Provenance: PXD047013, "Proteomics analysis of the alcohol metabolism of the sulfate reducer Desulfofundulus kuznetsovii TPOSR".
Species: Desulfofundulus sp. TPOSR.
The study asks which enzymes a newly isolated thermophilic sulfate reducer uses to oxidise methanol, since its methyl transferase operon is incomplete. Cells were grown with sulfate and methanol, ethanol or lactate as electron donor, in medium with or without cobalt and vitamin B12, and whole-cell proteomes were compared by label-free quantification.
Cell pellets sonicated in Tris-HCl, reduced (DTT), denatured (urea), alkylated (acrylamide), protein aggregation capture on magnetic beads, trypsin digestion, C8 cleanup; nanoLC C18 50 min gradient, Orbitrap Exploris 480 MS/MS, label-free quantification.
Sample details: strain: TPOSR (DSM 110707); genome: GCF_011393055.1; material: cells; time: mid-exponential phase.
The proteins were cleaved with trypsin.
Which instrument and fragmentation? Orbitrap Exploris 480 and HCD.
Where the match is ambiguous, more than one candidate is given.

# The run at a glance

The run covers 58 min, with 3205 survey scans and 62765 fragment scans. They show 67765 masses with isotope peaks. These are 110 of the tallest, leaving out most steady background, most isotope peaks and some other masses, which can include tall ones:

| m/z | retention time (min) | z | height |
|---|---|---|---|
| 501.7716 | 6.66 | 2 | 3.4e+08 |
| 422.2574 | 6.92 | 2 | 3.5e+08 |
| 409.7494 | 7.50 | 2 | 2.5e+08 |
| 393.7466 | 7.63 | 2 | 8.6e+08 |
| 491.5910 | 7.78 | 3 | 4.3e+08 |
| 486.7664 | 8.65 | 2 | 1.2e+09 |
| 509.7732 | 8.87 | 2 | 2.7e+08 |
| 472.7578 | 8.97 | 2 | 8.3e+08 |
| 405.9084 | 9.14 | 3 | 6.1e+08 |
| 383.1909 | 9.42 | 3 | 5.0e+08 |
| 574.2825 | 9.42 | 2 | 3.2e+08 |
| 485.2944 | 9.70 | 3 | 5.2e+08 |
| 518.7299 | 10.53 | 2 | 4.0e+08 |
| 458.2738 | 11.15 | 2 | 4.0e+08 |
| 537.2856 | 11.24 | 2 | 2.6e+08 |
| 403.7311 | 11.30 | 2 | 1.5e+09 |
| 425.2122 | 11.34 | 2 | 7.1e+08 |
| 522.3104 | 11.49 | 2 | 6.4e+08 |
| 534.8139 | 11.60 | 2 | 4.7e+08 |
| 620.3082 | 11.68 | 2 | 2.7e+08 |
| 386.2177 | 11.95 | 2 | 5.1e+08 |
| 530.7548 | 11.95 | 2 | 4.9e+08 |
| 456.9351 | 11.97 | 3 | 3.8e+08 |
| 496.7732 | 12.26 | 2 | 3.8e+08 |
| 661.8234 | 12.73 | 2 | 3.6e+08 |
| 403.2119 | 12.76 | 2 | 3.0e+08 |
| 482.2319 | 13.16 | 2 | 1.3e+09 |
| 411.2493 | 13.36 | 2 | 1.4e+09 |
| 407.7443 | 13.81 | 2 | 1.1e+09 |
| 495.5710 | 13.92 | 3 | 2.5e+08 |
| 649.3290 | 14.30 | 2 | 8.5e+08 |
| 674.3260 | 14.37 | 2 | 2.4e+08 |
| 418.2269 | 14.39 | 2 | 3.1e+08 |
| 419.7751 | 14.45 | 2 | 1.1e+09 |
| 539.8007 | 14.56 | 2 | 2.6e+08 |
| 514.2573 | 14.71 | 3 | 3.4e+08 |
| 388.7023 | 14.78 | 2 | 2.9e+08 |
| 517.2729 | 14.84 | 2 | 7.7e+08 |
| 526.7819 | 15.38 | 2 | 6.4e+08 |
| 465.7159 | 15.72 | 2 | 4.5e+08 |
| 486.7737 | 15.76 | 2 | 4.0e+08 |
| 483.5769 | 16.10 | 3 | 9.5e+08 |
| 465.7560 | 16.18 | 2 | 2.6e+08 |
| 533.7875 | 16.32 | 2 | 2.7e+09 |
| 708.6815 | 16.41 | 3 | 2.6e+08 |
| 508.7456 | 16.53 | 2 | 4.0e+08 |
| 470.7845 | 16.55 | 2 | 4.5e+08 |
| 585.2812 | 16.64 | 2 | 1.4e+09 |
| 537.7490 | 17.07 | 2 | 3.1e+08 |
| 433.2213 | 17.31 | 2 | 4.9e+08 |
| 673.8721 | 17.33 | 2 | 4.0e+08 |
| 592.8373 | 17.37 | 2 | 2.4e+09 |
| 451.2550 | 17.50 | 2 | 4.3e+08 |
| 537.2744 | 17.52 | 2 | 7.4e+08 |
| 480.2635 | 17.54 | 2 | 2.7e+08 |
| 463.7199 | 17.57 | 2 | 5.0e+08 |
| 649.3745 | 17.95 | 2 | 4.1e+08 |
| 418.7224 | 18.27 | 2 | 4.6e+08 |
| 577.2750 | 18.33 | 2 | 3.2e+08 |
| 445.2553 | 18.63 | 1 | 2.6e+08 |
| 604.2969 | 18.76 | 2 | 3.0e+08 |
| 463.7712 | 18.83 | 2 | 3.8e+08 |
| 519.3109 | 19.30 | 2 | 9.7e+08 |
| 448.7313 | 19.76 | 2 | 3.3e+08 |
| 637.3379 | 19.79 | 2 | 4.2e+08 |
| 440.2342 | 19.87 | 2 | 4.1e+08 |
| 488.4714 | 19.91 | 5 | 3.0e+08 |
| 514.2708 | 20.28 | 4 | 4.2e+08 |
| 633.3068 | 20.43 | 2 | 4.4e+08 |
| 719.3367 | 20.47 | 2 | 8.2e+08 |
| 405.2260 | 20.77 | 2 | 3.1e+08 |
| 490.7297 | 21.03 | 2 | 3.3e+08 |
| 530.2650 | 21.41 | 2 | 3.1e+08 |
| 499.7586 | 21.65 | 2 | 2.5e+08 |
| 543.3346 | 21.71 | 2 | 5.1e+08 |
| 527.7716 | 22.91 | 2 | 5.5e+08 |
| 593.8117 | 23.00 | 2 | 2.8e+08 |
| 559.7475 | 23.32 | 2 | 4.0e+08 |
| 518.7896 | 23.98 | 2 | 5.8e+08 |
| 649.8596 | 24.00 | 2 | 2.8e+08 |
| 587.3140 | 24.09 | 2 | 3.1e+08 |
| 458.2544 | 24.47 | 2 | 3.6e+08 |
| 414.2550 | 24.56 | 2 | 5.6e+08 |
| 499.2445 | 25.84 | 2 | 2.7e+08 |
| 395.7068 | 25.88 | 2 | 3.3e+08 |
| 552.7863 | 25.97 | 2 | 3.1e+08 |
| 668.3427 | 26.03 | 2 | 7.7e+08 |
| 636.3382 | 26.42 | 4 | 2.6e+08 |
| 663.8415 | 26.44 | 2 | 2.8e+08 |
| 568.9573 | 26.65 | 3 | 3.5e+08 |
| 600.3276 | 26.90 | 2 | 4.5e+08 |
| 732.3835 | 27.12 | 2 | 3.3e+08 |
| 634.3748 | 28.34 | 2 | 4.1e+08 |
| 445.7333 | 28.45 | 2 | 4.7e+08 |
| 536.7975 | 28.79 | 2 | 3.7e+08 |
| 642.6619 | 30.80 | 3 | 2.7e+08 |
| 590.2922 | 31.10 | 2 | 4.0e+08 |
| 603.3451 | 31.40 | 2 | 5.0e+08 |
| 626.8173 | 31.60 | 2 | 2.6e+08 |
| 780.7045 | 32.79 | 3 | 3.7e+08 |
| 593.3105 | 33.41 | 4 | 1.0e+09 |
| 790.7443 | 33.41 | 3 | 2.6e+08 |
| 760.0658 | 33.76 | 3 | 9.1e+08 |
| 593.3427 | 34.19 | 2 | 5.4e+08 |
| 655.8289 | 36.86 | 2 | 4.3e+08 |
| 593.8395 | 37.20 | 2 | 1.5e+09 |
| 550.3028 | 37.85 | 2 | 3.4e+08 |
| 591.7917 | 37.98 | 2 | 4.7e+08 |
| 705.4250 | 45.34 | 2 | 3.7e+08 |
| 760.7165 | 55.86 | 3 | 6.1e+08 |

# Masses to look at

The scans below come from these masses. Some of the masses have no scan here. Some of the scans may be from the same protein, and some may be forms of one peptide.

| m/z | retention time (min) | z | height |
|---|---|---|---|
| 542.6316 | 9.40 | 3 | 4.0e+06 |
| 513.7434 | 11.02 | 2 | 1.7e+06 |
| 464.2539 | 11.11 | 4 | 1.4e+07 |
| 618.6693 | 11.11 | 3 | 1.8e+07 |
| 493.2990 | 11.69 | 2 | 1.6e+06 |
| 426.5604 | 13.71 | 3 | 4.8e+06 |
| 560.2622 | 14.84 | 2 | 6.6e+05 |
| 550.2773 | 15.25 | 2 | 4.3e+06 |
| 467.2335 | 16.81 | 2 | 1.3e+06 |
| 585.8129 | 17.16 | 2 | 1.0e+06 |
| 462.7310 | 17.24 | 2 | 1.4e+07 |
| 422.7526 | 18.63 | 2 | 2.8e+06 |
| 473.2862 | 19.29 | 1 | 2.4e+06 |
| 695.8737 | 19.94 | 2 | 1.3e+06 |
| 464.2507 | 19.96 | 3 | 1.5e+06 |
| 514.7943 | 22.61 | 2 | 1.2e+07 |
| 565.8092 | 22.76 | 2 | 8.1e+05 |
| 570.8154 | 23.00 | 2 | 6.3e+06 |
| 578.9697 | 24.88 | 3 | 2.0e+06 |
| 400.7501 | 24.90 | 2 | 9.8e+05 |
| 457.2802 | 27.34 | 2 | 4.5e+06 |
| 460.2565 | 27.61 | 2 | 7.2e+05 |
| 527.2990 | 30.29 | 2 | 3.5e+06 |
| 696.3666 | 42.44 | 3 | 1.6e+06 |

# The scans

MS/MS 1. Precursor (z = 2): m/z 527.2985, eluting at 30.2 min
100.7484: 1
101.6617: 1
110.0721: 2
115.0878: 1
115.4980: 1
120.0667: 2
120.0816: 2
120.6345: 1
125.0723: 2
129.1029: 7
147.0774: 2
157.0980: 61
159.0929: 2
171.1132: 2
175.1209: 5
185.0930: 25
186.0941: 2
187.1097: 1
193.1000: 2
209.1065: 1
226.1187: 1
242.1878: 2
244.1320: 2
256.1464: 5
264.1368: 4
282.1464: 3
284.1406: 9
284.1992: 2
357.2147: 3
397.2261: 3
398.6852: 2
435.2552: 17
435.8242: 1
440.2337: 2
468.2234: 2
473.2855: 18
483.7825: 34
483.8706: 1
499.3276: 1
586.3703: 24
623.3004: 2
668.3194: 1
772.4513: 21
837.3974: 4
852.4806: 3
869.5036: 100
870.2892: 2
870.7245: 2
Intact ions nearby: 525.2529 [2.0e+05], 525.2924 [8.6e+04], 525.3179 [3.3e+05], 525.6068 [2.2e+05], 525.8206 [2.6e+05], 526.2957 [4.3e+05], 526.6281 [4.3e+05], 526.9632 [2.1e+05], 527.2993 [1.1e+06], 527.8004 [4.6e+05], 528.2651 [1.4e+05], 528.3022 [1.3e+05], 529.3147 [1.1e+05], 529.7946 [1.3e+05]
Peptide: SPPWLGQLR [very strong]
Source protein: Uncharacterized protein (SAMN02745219_02174, A0A1M6I145, Desulfofundulus thermosubterraneus)
Identified fragments:
a2 157.0980
W immonium 159.0929
LG internal 171.1132
y1 175.1209
b2 185.0930
b2 isotope 186.0941
PW-CO internal 256.1464
b3-H2O 264.1368
b3 282.1464
PW internal 284.1406
PWL internal 397.2261
y7²⁺ 435.2552
a4 440.2337
b4 468.2234
y4 473.2855
y8²⁺ 483.7825
y5 586.3703
y6 772.4513
y7-NH3 852.4806
y7 869.5036

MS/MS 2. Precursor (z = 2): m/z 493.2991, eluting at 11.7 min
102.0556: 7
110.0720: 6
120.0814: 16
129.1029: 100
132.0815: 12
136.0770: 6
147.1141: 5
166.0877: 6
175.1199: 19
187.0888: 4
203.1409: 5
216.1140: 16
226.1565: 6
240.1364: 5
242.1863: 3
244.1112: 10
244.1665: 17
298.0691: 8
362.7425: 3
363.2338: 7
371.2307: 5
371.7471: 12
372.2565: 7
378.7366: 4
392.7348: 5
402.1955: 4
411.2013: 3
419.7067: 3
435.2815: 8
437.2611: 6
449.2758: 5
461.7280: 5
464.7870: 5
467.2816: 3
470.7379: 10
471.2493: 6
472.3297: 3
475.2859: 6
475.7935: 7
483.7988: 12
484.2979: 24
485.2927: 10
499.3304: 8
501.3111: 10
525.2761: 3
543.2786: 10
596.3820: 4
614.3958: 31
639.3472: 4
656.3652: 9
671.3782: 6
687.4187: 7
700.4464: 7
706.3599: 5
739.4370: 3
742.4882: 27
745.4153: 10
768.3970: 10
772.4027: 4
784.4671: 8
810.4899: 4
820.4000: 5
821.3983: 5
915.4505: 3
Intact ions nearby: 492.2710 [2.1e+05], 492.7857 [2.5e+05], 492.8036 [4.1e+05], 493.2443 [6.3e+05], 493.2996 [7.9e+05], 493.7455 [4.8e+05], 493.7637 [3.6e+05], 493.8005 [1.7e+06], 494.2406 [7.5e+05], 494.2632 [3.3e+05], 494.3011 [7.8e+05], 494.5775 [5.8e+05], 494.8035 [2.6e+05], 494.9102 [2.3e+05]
Peptide: GWKLEKPK [very strong]
Source protein: LL-diaminopimelate aminotransferase (dapL, A0A1M6BR64, Desulfofundulus thermosubterraneus)
Identified fragments:
E immonium 102.0556
y1-H2O 129.1029
y1 147.1141
a2 216.1140
y2-H2O 226.1565
b2 244.1112
y2 244.1665
y6-H2O²⁺ 362.7425
y6-NH3²⁺ 363.2338
KLE internal 371.2307
y6²⁺ 371.7471
y3 372.2565
y7²⁺ 464.7870
b4-H2O 467.2816
p-H2O²⁺ 484.2979
b4 485.2927
KLEK internal 499.3304
y4 501.3111
y5-H2O 596.3820
y5 614.3958
y6 742.4882

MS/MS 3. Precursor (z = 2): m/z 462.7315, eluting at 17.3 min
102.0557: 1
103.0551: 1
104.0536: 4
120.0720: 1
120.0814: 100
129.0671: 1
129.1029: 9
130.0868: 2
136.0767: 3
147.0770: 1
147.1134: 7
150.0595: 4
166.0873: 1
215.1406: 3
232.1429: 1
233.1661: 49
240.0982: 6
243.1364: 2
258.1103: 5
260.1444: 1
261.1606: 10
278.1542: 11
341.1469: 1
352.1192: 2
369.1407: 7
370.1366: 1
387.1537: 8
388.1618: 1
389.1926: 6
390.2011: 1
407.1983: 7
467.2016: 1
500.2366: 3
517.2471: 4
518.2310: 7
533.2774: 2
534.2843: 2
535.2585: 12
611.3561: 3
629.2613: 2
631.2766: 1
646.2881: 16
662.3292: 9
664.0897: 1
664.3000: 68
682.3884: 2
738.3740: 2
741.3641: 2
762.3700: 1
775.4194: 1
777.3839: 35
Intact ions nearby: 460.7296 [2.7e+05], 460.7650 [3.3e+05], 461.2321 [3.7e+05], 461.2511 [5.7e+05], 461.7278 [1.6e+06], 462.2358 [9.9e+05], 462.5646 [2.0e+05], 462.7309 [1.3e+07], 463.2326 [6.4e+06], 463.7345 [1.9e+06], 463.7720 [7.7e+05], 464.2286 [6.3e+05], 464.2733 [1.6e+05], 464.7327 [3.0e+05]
Peptide: FLEQEMK [very strong]
Source protein: Phosphoenolpyruvate-protein phosphotransferase (SAMN02745219_02478, A0A1M6J0X3, Desulfofundulus thermosubterraneus)
Identified fragments:
E immonium 102.0557
M immonium 104.0536
F immonium 120.0814
y1-H2O 129.1029
y1-NH3 130.0868
y1 147.1134
LE-CO internal 215.1406
a2 233.1661
EQ-H2O internal 240.0982
LE internal 243.1364
EQ internal 258.1103
y2-H2O 260.1444
b2 261.1606
y2 278.1542
EQE-H2O internal 369.1407
EQE internal 387.1537
y6²⁺ 389.1926
b3 390.2011
y3 407.1983
LEQE internal 500.2366
y4-H2O 517.2471
y4-NH3 518.2310
y4 535.2585
y5-H2O 646.2881
y5 664.3000
y6 777.3839

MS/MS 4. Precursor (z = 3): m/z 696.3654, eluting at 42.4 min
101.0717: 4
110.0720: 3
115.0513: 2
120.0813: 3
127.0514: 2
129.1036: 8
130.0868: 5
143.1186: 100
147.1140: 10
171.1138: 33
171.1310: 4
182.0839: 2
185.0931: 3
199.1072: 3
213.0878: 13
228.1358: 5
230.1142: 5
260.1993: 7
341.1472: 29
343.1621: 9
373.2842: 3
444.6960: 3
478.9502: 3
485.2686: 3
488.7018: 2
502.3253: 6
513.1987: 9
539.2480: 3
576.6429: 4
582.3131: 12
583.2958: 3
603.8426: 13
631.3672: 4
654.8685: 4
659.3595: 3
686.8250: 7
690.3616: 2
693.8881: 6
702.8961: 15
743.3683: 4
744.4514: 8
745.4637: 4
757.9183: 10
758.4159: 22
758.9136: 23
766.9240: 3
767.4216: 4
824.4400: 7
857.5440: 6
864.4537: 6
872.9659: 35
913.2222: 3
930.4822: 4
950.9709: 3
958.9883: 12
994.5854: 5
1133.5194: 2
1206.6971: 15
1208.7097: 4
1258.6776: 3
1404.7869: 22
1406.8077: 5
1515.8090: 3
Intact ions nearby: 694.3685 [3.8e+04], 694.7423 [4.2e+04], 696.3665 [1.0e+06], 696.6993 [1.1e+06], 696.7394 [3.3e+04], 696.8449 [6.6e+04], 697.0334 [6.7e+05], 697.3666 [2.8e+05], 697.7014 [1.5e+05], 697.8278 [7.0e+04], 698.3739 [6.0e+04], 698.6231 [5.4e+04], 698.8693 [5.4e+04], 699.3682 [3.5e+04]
Peptide: GIGDPDQPTPDHIIEELIK [very strong]
Source protein: LL-diaminopimelate aminotransferase (dapL, A0A1M6BR64, Desulfofundulus thermosubterraneus)
Identified fragments:
Q immonium 101.0717
H immonium 110.0720
y1-H2O 129.1036
y1-NH3 130.0868
a2 143.1186
y1 147.1140
b2 171.1138
DP-CO internal 185.0931
PT internal 199.1072
DP internal 213.0878
b3 228.1358
y2 260.1993
PDQ internal 341.1472
b4 343.1621
y3 373.2842
y4 502.3253
PDQPT internal 539.2480
y10²⁺ 603.8426
y5 631.3672
p-H2O³⁺ 690.3616
y12-H2O²⁺ 693.8881
y12²⁺ 702.8961
y6 744.4514
y13-H2O²⁺ 757.9183
y13-NH3²⁺ 758.4159
y13-NH3²⁺ isotope 758.9136
y13²⁺ 766.9240
y13²⁺ isotope 767.4216
y14²⁺ 824.4400
y7 857.5440
y15-NH3²⁺ 864.4537
y15²⁺ 872.9659
y16²⁺ 930.4822
y17²⁺ 958.9883
y8 994.5854
y10 1206.6971
y12 1404.7869
y13-NH3 1515.8090

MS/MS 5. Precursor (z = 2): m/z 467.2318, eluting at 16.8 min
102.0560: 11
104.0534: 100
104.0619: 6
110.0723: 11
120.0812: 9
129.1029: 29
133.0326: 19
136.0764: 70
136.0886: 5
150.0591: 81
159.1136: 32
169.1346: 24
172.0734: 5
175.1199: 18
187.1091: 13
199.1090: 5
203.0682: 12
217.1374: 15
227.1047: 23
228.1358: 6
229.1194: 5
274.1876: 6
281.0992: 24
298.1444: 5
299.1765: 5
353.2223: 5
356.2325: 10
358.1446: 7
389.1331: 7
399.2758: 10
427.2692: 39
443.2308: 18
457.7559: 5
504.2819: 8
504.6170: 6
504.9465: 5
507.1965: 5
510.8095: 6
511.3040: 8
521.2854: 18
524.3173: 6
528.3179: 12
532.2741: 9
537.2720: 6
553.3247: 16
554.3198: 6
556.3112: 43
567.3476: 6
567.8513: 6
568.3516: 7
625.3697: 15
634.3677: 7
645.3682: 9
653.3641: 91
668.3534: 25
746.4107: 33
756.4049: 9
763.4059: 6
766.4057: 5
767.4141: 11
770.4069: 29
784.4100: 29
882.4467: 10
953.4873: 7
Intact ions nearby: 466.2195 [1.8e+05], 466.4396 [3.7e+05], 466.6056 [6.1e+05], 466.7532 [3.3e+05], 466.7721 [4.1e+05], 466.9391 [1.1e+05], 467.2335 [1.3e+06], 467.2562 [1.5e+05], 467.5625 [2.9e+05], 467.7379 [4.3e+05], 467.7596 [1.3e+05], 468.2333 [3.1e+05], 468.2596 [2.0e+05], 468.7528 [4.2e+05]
Peptide: KAGVAPEMM [very strong]
Source protein: Dihydroxy-acid dehydratase (ilvD, A0A6N7INU7, Desulfofundulus thermobenzoicus)
Identified fragments:
E immonium 102.0560
M immonium 104.0534
y1 150.0591
AGV internal 228.1358
y2 281.0992
b4 356.2325
PEM internal 358.1446
a5 399.2758
b5 427.2692
y4 507.1965
b6 524.3173
a7 625.3697
b7 653.3641
b8-H2O 766.4057
b8 784.4100

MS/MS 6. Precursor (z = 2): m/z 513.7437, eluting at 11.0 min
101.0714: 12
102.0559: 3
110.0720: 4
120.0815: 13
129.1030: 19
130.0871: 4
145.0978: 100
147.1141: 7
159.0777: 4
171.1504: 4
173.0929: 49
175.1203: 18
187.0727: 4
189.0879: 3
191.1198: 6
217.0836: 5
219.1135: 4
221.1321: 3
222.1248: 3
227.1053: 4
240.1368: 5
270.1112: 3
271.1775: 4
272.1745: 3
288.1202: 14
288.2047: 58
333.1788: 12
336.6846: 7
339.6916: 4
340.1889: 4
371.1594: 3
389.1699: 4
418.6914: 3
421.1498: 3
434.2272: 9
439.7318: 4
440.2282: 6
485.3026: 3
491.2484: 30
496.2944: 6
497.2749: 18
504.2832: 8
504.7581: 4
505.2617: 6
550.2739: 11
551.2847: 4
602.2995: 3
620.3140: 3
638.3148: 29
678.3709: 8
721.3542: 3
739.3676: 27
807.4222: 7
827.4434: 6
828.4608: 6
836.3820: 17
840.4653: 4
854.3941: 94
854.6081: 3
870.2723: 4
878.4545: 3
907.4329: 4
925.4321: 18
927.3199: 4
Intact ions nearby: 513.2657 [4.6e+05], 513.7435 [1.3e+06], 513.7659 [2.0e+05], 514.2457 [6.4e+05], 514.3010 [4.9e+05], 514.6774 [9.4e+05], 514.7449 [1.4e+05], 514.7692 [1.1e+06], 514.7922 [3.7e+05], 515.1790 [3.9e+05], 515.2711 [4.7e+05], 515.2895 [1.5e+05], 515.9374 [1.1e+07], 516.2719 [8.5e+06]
Peptide: TADTFGTGEK [very strong]
Source protein: ATPase, P-type (Transporting), HAD superfamily, subfamily IC (SAMN02745219_00893, A0A1M6DFN2, Desulfofundulus thermosubterraneus)
Identified fragments:
E immonium 102.0559
F immonium 120.0815
y1-H2O 129.1030
y1-NH3 130.0871
a2 145.0978
y1 147.1141
GT internal 159.0777
b2 173.0929
AD internal 187.0727
DT-CO internal 189.0879
DT internal 217.0836
b3-H2O 270.1112
b3 288.1202
y3 333.1788
b4-H2O 371.1594
b4 389.1699
y8-H2O²⁺ 418.6914
y4 434.2272
y5 491.2484
y6 638.3148
y7-H2O 721.3542
y7 739.3676
y8-H2O 836.3820
y8 854.3941
y9 925.4321

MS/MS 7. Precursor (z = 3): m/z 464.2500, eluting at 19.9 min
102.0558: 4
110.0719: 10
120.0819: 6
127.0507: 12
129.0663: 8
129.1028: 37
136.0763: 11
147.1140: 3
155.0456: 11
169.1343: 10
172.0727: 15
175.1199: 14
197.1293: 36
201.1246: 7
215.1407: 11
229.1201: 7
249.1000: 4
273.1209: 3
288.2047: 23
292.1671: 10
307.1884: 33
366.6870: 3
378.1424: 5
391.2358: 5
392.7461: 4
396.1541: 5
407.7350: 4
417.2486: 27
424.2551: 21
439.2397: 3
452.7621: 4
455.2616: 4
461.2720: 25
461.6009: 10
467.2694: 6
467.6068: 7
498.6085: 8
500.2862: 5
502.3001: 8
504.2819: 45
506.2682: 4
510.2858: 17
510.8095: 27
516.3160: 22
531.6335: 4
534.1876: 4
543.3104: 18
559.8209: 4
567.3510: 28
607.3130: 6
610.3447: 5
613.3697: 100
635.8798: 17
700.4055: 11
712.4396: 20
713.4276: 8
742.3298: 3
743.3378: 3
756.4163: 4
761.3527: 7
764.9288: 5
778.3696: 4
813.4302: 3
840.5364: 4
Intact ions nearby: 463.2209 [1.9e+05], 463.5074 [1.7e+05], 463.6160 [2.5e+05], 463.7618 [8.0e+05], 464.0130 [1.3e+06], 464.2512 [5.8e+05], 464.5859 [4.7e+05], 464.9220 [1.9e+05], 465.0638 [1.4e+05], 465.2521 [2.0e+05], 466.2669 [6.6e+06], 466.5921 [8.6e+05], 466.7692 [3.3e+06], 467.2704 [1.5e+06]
Peptide: GNTDYKVPVEIR [very strong]
Source protein: Vancomycin resistance protein YoaR, contains peptidoglycan-binding and VanW domains (SAMN02745219_02277, A0A1M6ICK5, Desulfofundulus thermosubterraneus)
Identified fragments:
E immonium 102.0558
Y immonium 136.0763
b2-NH3 155.0456
b2 172.0727
y1 175.1199
b3 273.1209
y2 288.2047
y5²⁺ 307.1884
YKV internal 391.2358
y3 417.2486
y8²⁺ 502.3001
y4 516.3160
b5-NH3 534.1876
y9²⁺ 559.8209
y10²⁺ 610.3447
y5 613.3697
y6 712.4396
b7-NH3 761.3527
b7 778.3696
y7 840.5364

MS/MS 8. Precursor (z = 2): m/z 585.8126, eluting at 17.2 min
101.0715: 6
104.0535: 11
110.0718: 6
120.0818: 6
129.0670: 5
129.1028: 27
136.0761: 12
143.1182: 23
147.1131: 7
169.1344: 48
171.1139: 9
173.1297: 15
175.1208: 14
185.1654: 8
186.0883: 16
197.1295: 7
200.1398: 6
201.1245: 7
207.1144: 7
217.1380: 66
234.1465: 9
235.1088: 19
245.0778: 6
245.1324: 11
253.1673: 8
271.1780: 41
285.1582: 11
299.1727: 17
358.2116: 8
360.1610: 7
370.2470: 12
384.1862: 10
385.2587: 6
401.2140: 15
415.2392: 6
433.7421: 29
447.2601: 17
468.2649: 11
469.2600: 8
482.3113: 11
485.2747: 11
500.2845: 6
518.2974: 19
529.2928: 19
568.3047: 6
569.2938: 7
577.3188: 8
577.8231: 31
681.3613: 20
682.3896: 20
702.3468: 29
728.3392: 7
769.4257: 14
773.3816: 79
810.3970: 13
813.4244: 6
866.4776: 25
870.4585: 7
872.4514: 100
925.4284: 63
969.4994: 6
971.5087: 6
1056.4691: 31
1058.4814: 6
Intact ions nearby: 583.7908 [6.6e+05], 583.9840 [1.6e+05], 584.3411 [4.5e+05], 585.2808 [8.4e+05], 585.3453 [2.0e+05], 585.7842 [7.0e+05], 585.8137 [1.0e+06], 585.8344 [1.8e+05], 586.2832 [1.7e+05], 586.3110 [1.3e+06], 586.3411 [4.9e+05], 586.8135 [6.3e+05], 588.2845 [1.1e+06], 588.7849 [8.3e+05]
Peptide: GAGIVADSVPER [very strong]
Source protein: Anthranilate synthase component 1 (SAMN02745219_02008, A0A1M6HGA7, Desulfofundulus thermosubterraneus)
Identified fragments:
a2 101.0715
b2 129.0670
y1 175.1208
b3 186.0883
a4 271.1780
b4 299.1727
y3-NH3 384.1862
y3 401.2140
y4 500.2845
y6 702.3468
y7 773.3816
y8 872.4514

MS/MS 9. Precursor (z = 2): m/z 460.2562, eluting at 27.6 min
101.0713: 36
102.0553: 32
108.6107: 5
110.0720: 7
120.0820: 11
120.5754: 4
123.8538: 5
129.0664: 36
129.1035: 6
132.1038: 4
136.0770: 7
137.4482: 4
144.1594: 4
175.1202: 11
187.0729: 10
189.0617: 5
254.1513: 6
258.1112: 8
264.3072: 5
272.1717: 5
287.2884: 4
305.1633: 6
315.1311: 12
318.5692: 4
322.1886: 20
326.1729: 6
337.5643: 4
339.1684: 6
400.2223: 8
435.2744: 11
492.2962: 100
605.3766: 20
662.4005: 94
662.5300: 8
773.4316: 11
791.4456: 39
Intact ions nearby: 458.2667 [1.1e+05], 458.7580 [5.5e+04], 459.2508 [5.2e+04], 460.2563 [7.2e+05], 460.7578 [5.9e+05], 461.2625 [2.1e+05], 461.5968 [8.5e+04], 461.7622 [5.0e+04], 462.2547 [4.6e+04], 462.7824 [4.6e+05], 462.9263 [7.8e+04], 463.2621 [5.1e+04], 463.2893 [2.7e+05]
Peptide: GAEGIGLFR [very strong]
Source protein: Phosphoenolpyruvate-protein phosphotransferase (SAMN02745219_02478, A0A1M6J0X3, Desulfofundulus thermosubterraneus)
Identified fragments:
a2 101.0713
E immonium 102.0553
F immonium 120.0820
b2 129.0664
y1 175.1202
EG internal 187.0729
b3 258.1112
y2-NH3 305.1633
b4 315.1311
y2 322.1886
y3 435.2744
y4 492.2962
y5 605.3766
y6 662.4005
y7-H2O 773.4316
y7 791.4456

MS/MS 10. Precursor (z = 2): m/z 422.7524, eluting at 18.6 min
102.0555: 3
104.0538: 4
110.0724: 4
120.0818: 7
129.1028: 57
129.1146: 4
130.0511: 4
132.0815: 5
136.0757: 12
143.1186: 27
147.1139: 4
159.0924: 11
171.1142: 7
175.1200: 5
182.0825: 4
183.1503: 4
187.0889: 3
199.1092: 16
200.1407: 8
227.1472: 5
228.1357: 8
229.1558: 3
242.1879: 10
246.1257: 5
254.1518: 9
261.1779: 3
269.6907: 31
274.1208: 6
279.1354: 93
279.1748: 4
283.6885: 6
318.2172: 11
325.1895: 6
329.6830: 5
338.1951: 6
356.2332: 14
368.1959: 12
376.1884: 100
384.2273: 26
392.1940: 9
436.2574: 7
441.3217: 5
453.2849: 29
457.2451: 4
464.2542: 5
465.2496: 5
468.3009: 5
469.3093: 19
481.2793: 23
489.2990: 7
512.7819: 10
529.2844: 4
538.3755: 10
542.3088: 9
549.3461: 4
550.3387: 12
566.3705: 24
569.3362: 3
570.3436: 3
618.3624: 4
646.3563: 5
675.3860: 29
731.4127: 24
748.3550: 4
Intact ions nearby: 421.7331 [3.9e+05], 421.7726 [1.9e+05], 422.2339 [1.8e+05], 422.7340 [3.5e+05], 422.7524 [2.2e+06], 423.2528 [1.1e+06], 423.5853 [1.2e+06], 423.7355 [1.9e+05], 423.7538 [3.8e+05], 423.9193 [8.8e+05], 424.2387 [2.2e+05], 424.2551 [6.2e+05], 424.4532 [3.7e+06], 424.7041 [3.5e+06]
Peptide: IKNLPPY [very strong]
Source protein: a variant or close relative of LL-diaminopimelate aminotransferase (dapL, A0A1M6BR64, Desulfofundulus thermosubterraneus)
Identified fragments:
Y immonium 136.0757
y1 182.0825
b2 242.1879
y2 279.1354
b5²⁺ 283.6885
NLP internal 325.1895
b3 356.2332
y3 376.1884
KNLP internal 453.2849
a5 538.3755
b5-NH3 549.3461
b5 566.3705
y6 731.4127

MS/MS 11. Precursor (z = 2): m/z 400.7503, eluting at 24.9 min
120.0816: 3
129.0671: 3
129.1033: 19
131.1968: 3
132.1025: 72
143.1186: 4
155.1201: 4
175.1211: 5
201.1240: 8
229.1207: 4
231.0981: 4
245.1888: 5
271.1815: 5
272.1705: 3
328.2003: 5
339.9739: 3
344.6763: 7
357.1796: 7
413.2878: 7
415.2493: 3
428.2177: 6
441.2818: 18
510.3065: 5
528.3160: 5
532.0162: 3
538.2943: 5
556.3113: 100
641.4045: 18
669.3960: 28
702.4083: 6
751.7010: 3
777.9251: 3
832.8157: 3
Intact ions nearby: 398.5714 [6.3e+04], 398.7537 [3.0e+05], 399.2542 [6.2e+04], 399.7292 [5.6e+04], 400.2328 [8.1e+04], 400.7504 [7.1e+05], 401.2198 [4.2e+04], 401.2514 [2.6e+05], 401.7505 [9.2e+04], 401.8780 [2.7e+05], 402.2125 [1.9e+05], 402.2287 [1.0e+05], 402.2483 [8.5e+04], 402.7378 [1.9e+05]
Peptide: KAAGIDII [very strong]
Source protein: LL-diaminopimelate aminotransferase (dapL, A0A1M6BR64, Desulfofundulus thermosubterraneus)
Identified fragments:
AG internal 129.0671
y1 132.1025
ID-CO internal 201.1240
ID internal 229.1207
y2 245.1888
b3 271.1815
b4 328.2003
AGID internal 357.1796
a5 413.2878
b5 441.2818
a6 528.3160
b6-H2O 538.2943
b6 556.3113
a7 641.4045
b7 669.3960

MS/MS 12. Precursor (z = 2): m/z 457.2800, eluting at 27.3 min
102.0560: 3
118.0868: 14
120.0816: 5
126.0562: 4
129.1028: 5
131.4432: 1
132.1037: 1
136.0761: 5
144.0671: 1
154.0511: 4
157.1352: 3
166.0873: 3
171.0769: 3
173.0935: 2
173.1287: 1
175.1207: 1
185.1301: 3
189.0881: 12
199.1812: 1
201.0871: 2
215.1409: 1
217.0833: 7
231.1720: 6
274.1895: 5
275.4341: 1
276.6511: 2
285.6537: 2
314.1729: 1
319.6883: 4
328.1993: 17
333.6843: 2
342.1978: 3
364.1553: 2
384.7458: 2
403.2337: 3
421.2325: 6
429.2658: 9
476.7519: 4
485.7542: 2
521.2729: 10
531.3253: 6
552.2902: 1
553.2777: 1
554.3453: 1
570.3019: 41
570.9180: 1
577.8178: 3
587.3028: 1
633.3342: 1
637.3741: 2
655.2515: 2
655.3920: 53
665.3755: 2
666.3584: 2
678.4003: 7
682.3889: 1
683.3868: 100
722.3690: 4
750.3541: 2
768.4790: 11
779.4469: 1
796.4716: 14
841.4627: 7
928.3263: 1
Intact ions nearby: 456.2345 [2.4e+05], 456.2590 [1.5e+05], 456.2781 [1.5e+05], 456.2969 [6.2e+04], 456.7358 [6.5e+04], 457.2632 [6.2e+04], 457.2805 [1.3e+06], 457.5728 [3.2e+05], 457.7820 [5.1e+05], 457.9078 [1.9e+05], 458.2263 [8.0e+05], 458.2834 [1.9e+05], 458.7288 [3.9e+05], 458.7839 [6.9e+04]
Peptide: no reliable match

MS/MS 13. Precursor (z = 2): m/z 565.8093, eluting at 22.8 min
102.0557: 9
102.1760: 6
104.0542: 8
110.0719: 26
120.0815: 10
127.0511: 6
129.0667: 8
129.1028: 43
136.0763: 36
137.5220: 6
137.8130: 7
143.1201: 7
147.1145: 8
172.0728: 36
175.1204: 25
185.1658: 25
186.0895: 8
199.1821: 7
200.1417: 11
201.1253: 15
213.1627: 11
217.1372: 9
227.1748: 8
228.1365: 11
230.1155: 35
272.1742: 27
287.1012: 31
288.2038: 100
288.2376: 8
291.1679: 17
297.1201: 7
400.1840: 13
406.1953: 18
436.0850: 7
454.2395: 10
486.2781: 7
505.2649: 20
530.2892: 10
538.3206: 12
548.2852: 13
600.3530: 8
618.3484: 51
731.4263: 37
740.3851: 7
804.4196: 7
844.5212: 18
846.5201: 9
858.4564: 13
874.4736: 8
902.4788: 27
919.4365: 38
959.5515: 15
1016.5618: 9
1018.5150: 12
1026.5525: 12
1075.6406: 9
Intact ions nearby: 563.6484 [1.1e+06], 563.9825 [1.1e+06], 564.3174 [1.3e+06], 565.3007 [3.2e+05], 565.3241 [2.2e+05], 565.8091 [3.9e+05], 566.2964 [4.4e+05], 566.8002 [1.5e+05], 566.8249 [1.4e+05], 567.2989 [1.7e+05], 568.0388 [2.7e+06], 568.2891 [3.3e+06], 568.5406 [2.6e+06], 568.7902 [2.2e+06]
Peptide: NGDLIIVDGSK [very strong]
Source protein: Phosphoenolpyruvate-protein phosphotransferase (SAMN02745219_02478, A0A1M6J0X3, Desulfofundulus thermosubterraneus)
Identified fragments:
y1-H2O 129.1028
y1 147.1145
b2 172.0728
b3 287.1012
y3 291.1679
b4 400.1840
y4 406.1953
y5 505.2649
y6 618.3484
y7 731.4263
y8 844.5212
y9 959.5515
y10 1016.5618

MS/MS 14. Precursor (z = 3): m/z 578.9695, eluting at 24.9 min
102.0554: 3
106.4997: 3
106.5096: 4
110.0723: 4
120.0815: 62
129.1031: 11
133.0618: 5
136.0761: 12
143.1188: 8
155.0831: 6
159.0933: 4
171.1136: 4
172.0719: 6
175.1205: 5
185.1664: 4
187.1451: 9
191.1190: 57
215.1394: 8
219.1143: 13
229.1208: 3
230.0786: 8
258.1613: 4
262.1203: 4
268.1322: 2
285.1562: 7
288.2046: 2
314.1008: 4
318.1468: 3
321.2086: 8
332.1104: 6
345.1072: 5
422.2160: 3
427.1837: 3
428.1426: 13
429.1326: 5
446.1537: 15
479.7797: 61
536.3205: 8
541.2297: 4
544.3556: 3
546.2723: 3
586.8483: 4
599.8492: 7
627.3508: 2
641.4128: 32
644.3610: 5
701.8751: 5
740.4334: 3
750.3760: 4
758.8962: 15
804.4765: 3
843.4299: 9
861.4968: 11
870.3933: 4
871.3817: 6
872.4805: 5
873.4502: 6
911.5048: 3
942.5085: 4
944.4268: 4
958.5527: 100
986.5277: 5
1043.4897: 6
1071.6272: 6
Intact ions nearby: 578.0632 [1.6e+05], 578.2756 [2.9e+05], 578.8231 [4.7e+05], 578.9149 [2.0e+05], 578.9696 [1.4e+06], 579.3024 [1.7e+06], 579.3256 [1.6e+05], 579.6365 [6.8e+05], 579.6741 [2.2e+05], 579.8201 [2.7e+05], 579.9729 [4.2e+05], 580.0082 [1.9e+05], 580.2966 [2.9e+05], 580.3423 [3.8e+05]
Peptide: AFNDDTLPGYPQKLR [very strong]
Source protein: Uncharacterized protein (SAMN02745219_02174, A0A1M6I145, Desulfofundulus thermosubterraneus)
Identified fragments:
F immonium 120.0815
Y immonium 136.0761
PG internal 155.0831
y1 175.1205
TL-CO internal 187.1451
a2 191.1190
TL internal 215.1394
b2 219.1143
ND internal 230.0786
FN internal 262.1203
y2 288.2046
DDT-H2O internal 314.1008
PGY internal 318.1468
y5²⁺ 321.2086
DDT internal 332.1104
NDD internal 345.1072
NDDT internal 446.1537
y8²⁺ 479.7797
y9²⁺ 536.3205
y4 544.3556
y10²⁺ 586.8483
y5 641.4128
y11²⁺ 644.3610
y12²⁺ 701.8751
y13-NH3²⁺ 750.3760
y13²⁺ 758.8962
y6 804.4765
y7 861.4968
y8 958.5527
y9 1071.6272

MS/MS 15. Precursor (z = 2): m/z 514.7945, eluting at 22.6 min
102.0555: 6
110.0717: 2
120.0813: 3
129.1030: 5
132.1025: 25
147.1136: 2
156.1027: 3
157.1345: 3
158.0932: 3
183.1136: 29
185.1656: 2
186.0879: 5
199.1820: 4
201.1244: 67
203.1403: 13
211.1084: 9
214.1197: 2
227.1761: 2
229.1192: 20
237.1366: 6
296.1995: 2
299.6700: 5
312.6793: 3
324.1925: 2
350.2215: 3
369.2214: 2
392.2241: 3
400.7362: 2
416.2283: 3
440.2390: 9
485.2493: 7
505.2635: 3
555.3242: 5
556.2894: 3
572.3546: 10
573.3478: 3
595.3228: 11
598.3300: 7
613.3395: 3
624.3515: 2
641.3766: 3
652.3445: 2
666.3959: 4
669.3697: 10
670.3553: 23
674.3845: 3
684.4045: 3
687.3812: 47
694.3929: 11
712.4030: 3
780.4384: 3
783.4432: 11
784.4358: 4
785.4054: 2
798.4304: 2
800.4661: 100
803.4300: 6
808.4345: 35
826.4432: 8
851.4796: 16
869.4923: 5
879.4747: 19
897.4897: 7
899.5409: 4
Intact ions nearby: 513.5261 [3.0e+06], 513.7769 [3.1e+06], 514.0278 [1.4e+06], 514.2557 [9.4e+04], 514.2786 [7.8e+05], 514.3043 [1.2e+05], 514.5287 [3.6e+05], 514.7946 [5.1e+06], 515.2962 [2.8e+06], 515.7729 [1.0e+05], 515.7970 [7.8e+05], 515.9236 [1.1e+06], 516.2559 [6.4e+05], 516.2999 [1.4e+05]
Peptide: EVIDRVNAL [very strong]
Source protein: LL-diaminopimelate aminotransferase (dapL, A0A1M6BR64, Desulfofundulus thermosubterraneus)
Identified fragments:
a1 102.0555
y1 132.1025
NA-CO internal 158.0932
NA internal 186.0879
a2 201.1244
y2 203.1403
b2-H2O 211.1084
VN internal 214.1197
b2 229.1192
b3-H2O 324.1925
y7-NH3²⁺ 392.2241
y7²⁺ 400.7362
b8-H2O²⁺ 440.2390
DRVN internal 485.2493
y5-NH3 555.3242
y5 572.3546
b5-H2O 595.3228
b5 613.3395
y6-H2O 669.3697
y6-NH3 670.3553
a6 684.4045
y6 687.3812
b6-H2O 694.3929
b6 712.4030
y7-NH3 783.4432
y7 800.4661
b7-H2O 808.4345
b7 826.4432
a8 869.4923
b8-H2O 879.4747
b8 897.4897
y8 899.5409

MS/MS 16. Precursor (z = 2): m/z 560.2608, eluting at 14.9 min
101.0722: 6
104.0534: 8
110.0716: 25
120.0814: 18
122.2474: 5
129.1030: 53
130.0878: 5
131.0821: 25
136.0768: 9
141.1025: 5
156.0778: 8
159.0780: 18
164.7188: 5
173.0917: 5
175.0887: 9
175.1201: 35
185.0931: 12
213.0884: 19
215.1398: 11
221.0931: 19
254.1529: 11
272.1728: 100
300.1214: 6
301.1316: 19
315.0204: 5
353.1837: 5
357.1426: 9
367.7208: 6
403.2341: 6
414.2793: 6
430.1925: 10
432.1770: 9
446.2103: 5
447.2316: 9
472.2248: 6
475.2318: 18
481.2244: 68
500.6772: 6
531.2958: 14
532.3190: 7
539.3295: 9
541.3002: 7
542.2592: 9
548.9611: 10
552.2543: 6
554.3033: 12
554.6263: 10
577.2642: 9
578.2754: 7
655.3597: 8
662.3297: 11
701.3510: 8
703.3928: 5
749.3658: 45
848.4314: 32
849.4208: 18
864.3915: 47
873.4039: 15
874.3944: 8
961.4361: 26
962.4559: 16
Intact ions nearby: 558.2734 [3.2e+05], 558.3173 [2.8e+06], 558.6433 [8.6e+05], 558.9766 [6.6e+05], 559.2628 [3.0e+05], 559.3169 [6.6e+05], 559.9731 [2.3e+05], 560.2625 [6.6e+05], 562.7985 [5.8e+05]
Peptide: SAPDSMQLDR [very strong]
Source protein: Phosphoenolpyruvate-protein phosphotransferase (SAMN02745219_02478, A0A1M6J0X3, Desulfofundulus thermosubterraneus)
Identified fragments:
Q immonium 101.0722
M immonium 104.0534
a2 131.0821
b2 159.0780
y1 175.1201
PDS internal 300.1214
y3 403.2341
y8-H2O²⁺ 472.2248
y8²⁺ 481.2244
y4 531.2958
y5 662.3297
y6 749.3658
y7 864.3915
y8 961.4361

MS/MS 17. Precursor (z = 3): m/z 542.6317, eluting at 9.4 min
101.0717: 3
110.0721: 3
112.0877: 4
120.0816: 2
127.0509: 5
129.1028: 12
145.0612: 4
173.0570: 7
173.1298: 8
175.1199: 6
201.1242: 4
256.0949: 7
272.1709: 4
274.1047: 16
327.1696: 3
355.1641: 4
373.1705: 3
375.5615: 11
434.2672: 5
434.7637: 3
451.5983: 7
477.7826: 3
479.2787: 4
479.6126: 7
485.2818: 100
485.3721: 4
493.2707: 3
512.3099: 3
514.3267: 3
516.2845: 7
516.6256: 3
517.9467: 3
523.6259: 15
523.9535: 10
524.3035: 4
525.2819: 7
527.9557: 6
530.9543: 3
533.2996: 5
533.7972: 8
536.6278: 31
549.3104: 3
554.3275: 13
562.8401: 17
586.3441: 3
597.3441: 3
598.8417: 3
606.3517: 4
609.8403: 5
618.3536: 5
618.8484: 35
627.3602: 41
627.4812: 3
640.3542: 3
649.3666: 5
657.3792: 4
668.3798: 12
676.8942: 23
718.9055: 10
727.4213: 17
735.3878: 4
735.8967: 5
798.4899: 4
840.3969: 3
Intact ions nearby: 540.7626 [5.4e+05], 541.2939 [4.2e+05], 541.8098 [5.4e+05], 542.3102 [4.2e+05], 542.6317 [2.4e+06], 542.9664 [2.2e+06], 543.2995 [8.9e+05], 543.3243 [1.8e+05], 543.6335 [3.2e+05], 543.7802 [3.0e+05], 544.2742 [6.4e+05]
Peptide: GDTVETRPIAGTRPR [very strong]
Source protein: Anthranilate synthase component 1 (SAMN02745219_02008, A0A1M6HGA7, Desulfofundulus thermosubterraneus)
Identified fragments:
R-NH3 immonium 112.0877
a2 145.0612
b2 173.0570
TV-CO internal 173.1298
y1 175.1199
TV internal 201.1242
b3-H2O 256.0949
y2 272.1709
b3 274.1047
b4-H2O 355.1641
b4 373.1705
y8²⁺ 434.2672
y12³⁺ 451.5983
y13³⁺ 485.2818
y9²⁺ 512.3099
y14³⁺ 523.6259
p-H2O³⁺ 536.6278
y10-NH3²⁺ 554.3275
y10²⁺ 562.8401
y5 586.3441
y11-H2O²⁺ 618.3536
y11-NH3²⁺ 618.8484
y11²⁺ 627.3602
y6-NH3 640.3542
y6 657.3792
y12-NH3²⁺ 668.3798
y12²⁺ 676.8942
y13-NH3²⁺ 718.9055
y13²⁺ 727.4213

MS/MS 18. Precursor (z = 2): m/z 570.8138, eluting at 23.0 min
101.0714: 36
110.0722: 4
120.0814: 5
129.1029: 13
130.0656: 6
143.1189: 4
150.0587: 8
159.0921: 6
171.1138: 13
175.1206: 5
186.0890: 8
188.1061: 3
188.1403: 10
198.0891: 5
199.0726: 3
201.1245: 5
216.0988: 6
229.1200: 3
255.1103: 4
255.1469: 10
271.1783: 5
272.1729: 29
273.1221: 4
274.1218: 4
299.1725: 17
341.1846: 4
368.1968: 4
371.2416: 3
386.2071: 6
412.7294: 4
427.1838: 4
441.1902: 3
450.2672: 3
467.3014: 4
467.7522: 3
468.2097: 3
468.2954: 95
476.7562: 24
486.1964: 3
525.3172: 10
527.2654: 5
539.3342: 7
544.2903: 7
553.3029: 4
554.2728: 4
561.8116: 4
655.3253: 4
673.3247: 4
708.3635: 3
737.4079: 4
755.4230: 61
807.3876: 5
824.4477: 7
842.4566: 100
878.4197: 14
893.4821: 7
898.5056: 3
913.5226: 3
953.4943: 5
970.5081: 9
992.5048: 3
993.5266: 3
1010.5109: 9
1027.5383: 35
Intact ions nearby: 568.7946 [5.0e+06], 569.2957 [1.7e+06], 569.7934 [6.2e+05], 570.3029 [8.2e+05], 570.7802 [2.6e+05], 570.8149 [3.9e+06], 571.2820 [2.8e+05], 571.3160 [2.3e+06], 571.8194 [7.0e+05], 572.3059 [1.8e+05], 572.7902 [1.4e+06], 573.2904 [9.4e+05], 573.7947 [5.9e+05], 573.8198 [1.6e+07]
Peptide: LGQSWTPVPR [very strong]
Source protein: Phosphoenolpyruvate-protein phosphotransferase (SAMN02745219_02478, A0A1M6J0X3, Desulfofundulus thermosubterraneus)
Identified fragments:
Q immonium 101.0714
a2 143.1189
W immonium 159.0921
b2 171.1138
y1 175.1206
GQ internal 186.0890
QS-H2O internal 198.0891
QS internal 216.0988
GQS-H2O internal 255.1103
y2-NH3 255.1469
a3 271.1783
y2 272.1729
GQS internal 273.1221
SW internal 274.1218
b3 299.1725
b4-H2O 368.1968
y3 371.2416
b4 386.2071
y7-H2O²⁺ 412.7294
y4 468.2954
y8-H2O²⁺ 476.7562
b5-H2O 554.2728
p-H2O²⁺ 561.8116
b6-H2O 655.3253
y6-H2O 737.4079
y6 755.4230
y7-H2O 824.4477
y7 842.4566
y8-NH3 953.4943
y8 970.5081
y9-NH3 1010.5109
y9 1027.5383

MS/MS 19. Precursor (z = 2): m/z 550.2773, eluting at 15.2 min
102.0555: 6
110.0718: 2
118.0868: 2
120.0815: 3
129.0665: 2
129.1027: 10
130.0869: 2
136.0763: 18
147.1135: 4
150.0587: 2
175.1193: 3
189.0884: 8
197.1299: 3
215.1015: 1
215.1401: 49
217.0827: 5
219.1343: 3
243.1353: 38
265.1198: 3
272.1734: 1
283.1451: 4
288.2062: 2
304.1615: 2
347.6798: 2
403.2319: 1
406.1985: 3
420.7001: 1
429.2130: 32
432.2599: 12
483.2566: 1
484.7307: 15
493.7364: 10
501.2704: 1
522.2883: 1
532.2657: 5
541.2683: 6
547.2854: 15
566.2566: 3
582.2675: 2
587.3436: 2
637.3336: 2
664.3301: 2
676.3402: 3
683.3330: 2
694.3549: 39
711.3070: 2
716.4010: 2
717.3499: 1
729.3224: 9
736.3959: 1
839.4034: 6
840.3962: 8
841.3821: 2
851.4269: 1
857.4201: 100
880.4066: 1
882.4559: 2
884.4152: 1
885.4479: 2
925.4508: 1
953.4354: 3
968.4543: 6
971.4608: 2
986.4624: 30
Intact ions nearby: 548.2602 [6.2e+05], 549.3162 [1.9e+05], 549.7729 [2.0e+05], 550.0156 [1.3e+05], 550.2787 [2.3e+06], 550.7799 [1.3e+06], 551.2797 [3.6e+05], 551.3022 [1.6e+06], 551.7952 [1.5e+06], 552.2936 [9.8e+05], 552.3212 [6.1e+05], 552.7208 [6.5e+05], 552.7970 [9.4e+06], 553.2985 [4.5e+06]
Peptide: LEYFDREK [very strong]
Source protein: Selenocysteine-specific elongation factor (SAMN02745219_02517, A0A1M6J5V9, Desulfofundulus thermosubterraneus)
Identified fragments:
E immonium 102.0555
F immonium 120.0815
y1-H2O 129.1027
y1-NH3 130.0869
Y immonium 136.0763
y1 147.1135
a2 215.1401
b2 243.1353
y5²⁺ 347.6798
b3 406.1985
y6-NH3²⁺ 420.7001
y6²⁺ 429.2130
y3 432.2599
y7-H2O²⁺ 484.7307
y7²⁺ 493.7364
p-H2O²⁺ 541.2683
y4 547.2854
YFDR internal 582.2675
y5-H2O 676.3402
y5 694.3549
y6-H2O 839.4034
y6-NH3 840.3962
y6 857.4201
a7 925.4508
b7 953.4354
y7-H2O 968.4543
y7 986.4624

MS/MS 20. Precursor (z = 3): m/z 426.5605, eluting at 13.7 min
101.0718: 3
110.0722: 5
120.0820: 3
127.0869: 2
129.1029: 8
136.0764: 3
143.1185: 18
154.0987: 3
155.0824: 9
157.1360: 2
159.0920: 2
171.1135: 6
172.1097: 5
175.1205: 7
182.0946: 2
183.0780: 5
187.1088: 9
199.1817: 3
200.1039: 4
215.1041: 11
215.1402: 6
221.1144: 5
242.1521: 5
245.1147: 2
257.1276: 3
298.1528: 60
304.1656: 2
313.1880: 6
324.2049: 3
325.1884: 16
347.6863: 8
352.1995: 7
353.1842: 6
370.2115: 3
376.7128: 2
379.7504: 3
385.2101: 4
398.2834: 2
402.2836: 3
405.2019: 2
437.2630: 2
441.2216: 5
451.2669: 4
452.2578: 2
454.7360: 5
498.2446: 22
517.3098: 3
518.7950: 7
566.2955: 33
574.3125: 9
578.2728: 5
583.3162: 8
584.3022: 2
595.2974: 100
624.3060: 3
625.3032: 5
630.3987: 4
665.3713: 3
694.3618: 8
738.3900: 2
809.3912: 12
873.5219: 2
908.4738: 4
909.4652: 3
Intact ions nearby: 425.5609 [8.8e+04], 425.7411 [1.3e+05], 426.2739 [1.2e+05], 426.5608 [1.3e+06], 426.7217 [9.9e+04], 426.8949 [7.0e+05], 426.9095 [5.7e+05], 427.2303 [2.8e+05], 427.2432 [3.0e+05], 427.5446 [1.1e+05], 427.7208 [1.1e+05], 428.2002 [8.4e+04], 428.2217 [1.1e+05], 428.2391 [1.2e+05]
Peptide: QAGIVDVPGHER [very strong]
Source protein: Selenocysteine-specific elongation factor (SAMN02745219_02517, A0A1M6J5V9, Desulfofundulus thermosubterraneus)
Identified fragments:
a1 101.0718
H immonium 110.0722
PG-CO internal 127.0869
GI-CO internal 143.1185
PG internal 155.0824
GI internal 171.1135
a2 172.1097
y1 175.1205
b2-H2O 182.0946
b2-NH3 183.0780
VD-CO internal 187.1088
b2 200.1039
VD internal 215.1041
y3²⁺ 221.1144
AGI internal 242.1521
b3 257.1276
y5²⁺ 298.1528
y2 304.1656
y6²⁺ 347.6863
b4-H2O 352.1995
b4-NH3 353.1842
b4 370.2115
GIVD internal 385.2101
y7²⁺ 405.2019
y3 441.2216
b5-H2O 451.2669
b5-NH3 452.2578
y8²⁺ 454.7360
y4 498.2446
b6-H2O 566.2955
y5-NH3 578.2728
b6 584.3022
y5 595.2974
b7-H2O 665.3713
y6 694.3618
y7 809.3912
y8 908.4738

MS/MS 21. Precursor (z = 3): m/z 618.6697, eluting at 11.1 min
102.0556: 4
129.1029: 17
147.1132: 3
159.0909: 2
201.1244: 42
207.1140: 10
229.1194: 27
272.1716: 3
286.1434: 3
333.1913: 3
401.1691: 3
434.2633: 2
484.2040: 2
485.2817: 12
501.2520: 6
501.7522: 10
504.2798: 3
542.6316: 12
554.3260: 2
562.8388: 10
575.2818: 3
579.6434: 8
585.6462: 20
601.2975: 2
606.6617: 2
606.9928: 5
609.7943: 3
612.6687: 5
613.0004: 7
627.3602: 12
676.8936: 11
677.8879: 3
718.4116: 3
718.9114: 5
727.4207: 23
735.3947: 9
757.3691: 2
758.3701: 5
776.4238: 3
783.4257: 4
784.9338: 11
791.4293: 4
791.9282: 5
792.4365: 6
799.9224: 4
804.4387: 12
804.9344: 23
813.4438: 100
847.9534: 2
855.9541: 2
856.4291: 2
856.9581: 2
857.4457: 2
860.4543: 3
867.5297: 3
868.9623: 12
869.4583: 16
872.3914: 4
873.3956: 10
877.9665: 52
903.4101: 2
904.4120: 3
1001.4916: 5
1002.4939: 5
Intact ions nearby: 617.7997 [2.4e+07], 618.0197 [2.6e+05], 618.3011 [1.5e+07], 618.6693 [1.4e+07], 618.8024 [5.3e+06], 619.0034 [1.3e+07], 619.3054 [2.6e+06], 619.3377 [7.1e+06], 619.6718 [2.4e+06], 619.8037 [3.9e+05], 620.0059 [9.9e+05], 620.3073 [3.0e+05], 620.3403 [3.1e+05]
Relative to scan 17, the neutral mass is about 228.11 Da heavier. Shared peaks include scan 17's y2, y8²⁺, y10²⁺, y11²⁺, y12²⁺ and y13²⁺. Moved by the same mass: scan 17's b2 to 401.1691 (b4 here).
Peptide: VEGDTVETRPIAGTRPR [very strong]
Source protein: Anthranilate synthase component 1 (SAMN02745219_02008, A0A1M6HGA7, Desulfofundulus thermosubterraneus)
Identified fragments:
E immonium 102.0556
a2 201.1244
b2 229.1194
y2 272.1716
b3 286.1434
b4 401.1691
y8²⁺ 434.2633
b5-H2O 484.2040
y15³⁺ 542.6316
y10-NH3²⁺ 554.3260
y10²⁺ 562.8388
y16³⁺ 585.6462
p-H2O³⁺ 612.6687
p-H2O³⁺ isotope 613.0004
y11²⁺ 627.3602
y12²⁺ 676.8936
y13-H2O²⁺ 718.4116
y13-NH3²⁺ 718.9114
y13²⁺ 727.4207
y14-NH3²⁺ 776.4238
y14²⁺ 784.9338
y15-H2O²⁺ 804.4387
y15-NH3²⁺ 804.9344
y15²⁺ 813.4438
y16-H2O²⁺ 868.9623
y16-NH3²⁺ 869.4583
y16²⁺ 877.9665

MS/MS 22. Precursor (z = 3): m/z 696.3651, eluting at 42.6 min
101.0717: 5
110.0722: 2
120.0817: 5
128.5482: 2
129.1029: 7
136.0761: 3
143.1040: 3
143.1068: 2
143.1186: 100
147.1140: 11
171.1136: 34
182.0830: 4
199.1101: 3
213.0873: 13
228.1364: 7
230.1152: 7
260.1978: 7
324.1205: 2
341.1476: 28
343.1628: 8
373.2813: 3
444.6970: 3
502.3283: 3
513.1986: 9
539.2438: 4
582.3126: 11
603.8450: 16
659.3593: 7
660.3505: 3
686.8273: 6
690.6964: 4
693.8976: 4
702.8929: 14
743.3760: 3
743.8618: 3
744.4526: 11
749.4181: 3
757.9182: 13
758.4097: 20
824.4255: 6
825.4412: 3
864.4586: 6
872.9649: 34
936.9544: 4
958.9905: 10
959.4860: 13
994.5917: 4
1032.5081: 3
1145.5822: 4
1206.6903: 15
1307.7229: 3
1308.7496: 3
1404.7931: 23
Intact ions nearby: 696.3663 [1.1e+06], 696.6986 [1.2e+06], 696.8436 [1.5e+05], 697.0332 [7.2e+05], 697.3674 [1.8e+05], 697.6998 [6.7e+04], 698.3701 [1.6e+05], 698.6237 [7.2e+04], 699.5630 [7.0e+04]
Same precursor as scan 4 and at about the same time. Shared peaks include that scan's y8, y10, y10²⁺, y12, y12²⁺, y14²⁺, y15²⁺ and y17²⁺.
Peptide: GIGDPDQPTPDHIIEELIK [very strong]
Source protein: LL-diaminopimelate aminotransferase (dapL, A0A1M6BR64, Desulfofundulus thermosubterraneus)
Identified fragments:
Q immonium 101.0717
H immonium 110.0722
y1-H2O 129.1029
a2 143.1186
y1 147.1140
b2 171.1136
PT internal 199.1101
DP internal 213.0873
b3 228.1364
y2 260.1978
PDQ internal 341.1476
b4 343.1628
y3 373.2813
y4 502.3283
y10²⁺ 603.8450
p-NH3³⁺ 690.6964
y12-H2O²⁺ 693.8976
y12²⁺ 702.8929
y6 744.4526
y13-H2O²⁺ 757.9182
y13-NH3²⁺ 758.4097
y14²⁺ 824.4255
y15-NH3²⁺ 864.4586
y15²⁺ 872.9649
y17²⁺ 958.9905
y17²⁺ isotope 959.4860
y8 994.5917
y10 1206.6903
y11 1307.7229
y12 1404.7931

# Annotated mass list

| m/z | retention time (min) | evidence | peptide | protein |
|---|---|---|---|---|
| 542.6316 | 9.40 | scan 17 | GDTVETRPIAGTRPR | Anthranilate synthase component 1 (A0A1M6HGA7) |
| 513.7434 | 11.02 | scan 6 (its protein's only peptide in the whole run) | TADTFGTGEK | ATPase, P-type (Transporting), HAD superfamily, subfamily IC (A0A1M6DFN2) (rests on one peptide) |
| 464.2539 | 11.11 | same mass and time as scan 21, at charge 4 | VEGDTVETRPIAGTRPR | Anthranilate synthase component 1 (A0A1M6HGA7) |
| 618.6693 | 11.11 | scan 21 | VEGDTVETRPIAGTRPR | Anthranilate synthase component 1 (A0A1M6HGA7) |
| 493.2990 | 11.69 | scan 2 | GWKLEKPK | dapL |
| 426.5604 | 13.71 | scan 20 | QAGIVDVPGHER | Selenocysteine-specific elongation factor (A0A1M6J5V9) |
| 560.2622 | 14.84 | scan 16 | SAPDSMQLDR | Phosphoenolpyruvate-protein phosphotransferase (A0A1M6J0X3) |
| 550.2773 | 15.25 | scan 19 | LEYFDREK | Selenocysteine-specific elongation factor (A0A1M6J5V9) |
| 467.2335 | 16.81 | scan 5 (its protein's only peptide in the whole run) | KAGVAPEMM | ilvD (rests on one peptide) |
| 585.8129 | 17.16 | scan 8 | GAGIVADSVPER | Anthranilate synthase component 1 (A0A1M6HGA7) |
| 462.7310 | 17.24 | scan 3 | FLEQEMK | Phosphoenolpyruvate-protein phosphotransferase (A0A1M6J0X3) |
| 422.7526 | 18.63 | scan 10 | IKNLPPY | a variant or close relative of dapL |
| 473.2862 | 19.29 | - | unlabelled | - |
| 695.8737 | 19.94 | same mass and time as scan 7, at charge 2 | GNTDYKVPVEIR | Vancomycin resistance protein YoaR, contains peptidoglycan-binding and VanW domains (A0A1M6ICK5) |
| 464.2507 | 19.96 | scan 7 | GNTDYKVPVEIR | Vancomycin resistance protein YoaR, contains peptidoglycan-binding and VanW domains (A0A1M6ICK5) |
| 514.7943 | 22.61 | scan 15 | EVIDRVNAL | dapL |
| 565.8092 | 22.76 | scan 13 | NGDLIIVDGSK | Phosphoenolpyruvate-protein phosphotransferase (A0A1M6J0X3) |
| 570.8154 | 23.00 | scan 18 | LGQSWTPVPR | Phosphoenolpyruvate-protein phosphotransferase (A0A1M6J0X3) |
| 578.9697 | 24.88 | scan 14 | AFNDDTLPGYPQKLR | Uncharacterized protein (A0A1M6I145) |
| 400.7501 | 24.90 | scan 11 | KAAGIDII | dapL |
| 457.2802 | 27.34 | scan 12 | unlabelled | - |
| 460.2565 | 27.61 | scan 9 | GAEGIGLFR | Phosphoenolpyruvate-protein phosphotransferase (A0A1M6J0X3) |
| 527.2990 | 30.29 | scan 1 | SPPWLGQLR | Uncharacterized protein (A0A1M6I145) |
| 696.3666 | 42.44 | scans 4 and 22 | GIGDPDQPTPDHIIEELIK | dapL |

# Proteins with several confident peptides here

- Scans 1 and 14: 2 peptides of Uncharacterized protein (SAMN02745219_02174, A0A1M6I145, Desulfofundulus thermosubterraneus). These scans cover residues 101-109 and 218-232 of its 644 residues.
- Scans 2, 4, 10, 11, 15 and 22: 5 peptides of LL-diaminopimelate aminotransferase (dapL, A0A1M6BR64, Desulfofundulus thermosubterraneus) or of its close relatives.
- Scans 3, 9, 13, 16 and 18: 5 peptides of Phosphoenolpyruvate-protein phosphotransferase (SAMN02745219_02478, A0A1M6J0X3, Desulfofundulus thermosubterraneus). These scans cover residues 141-150, 163-172, 213-223, 287-295 and 563-569 of its 575 residues.
- Scans 8, 17 and 21: 3 peptides of Anthranilate synthase component 1 (SAMN02745219_02008, A0A1M6HGA7, Desulfofundulus thermosubterraneus). These scans cover residues 356-372 and 517-528 of its 550 residues.
- Scans 19 and 20: 2 peptides of Selenocysteine-specific elongation factor (SAMN02745219_02517, A0A1M6J5V9, Desulfofundulus thermosubterraneus). These scans cover residues 55-66 and 614-621 of its 642 residues.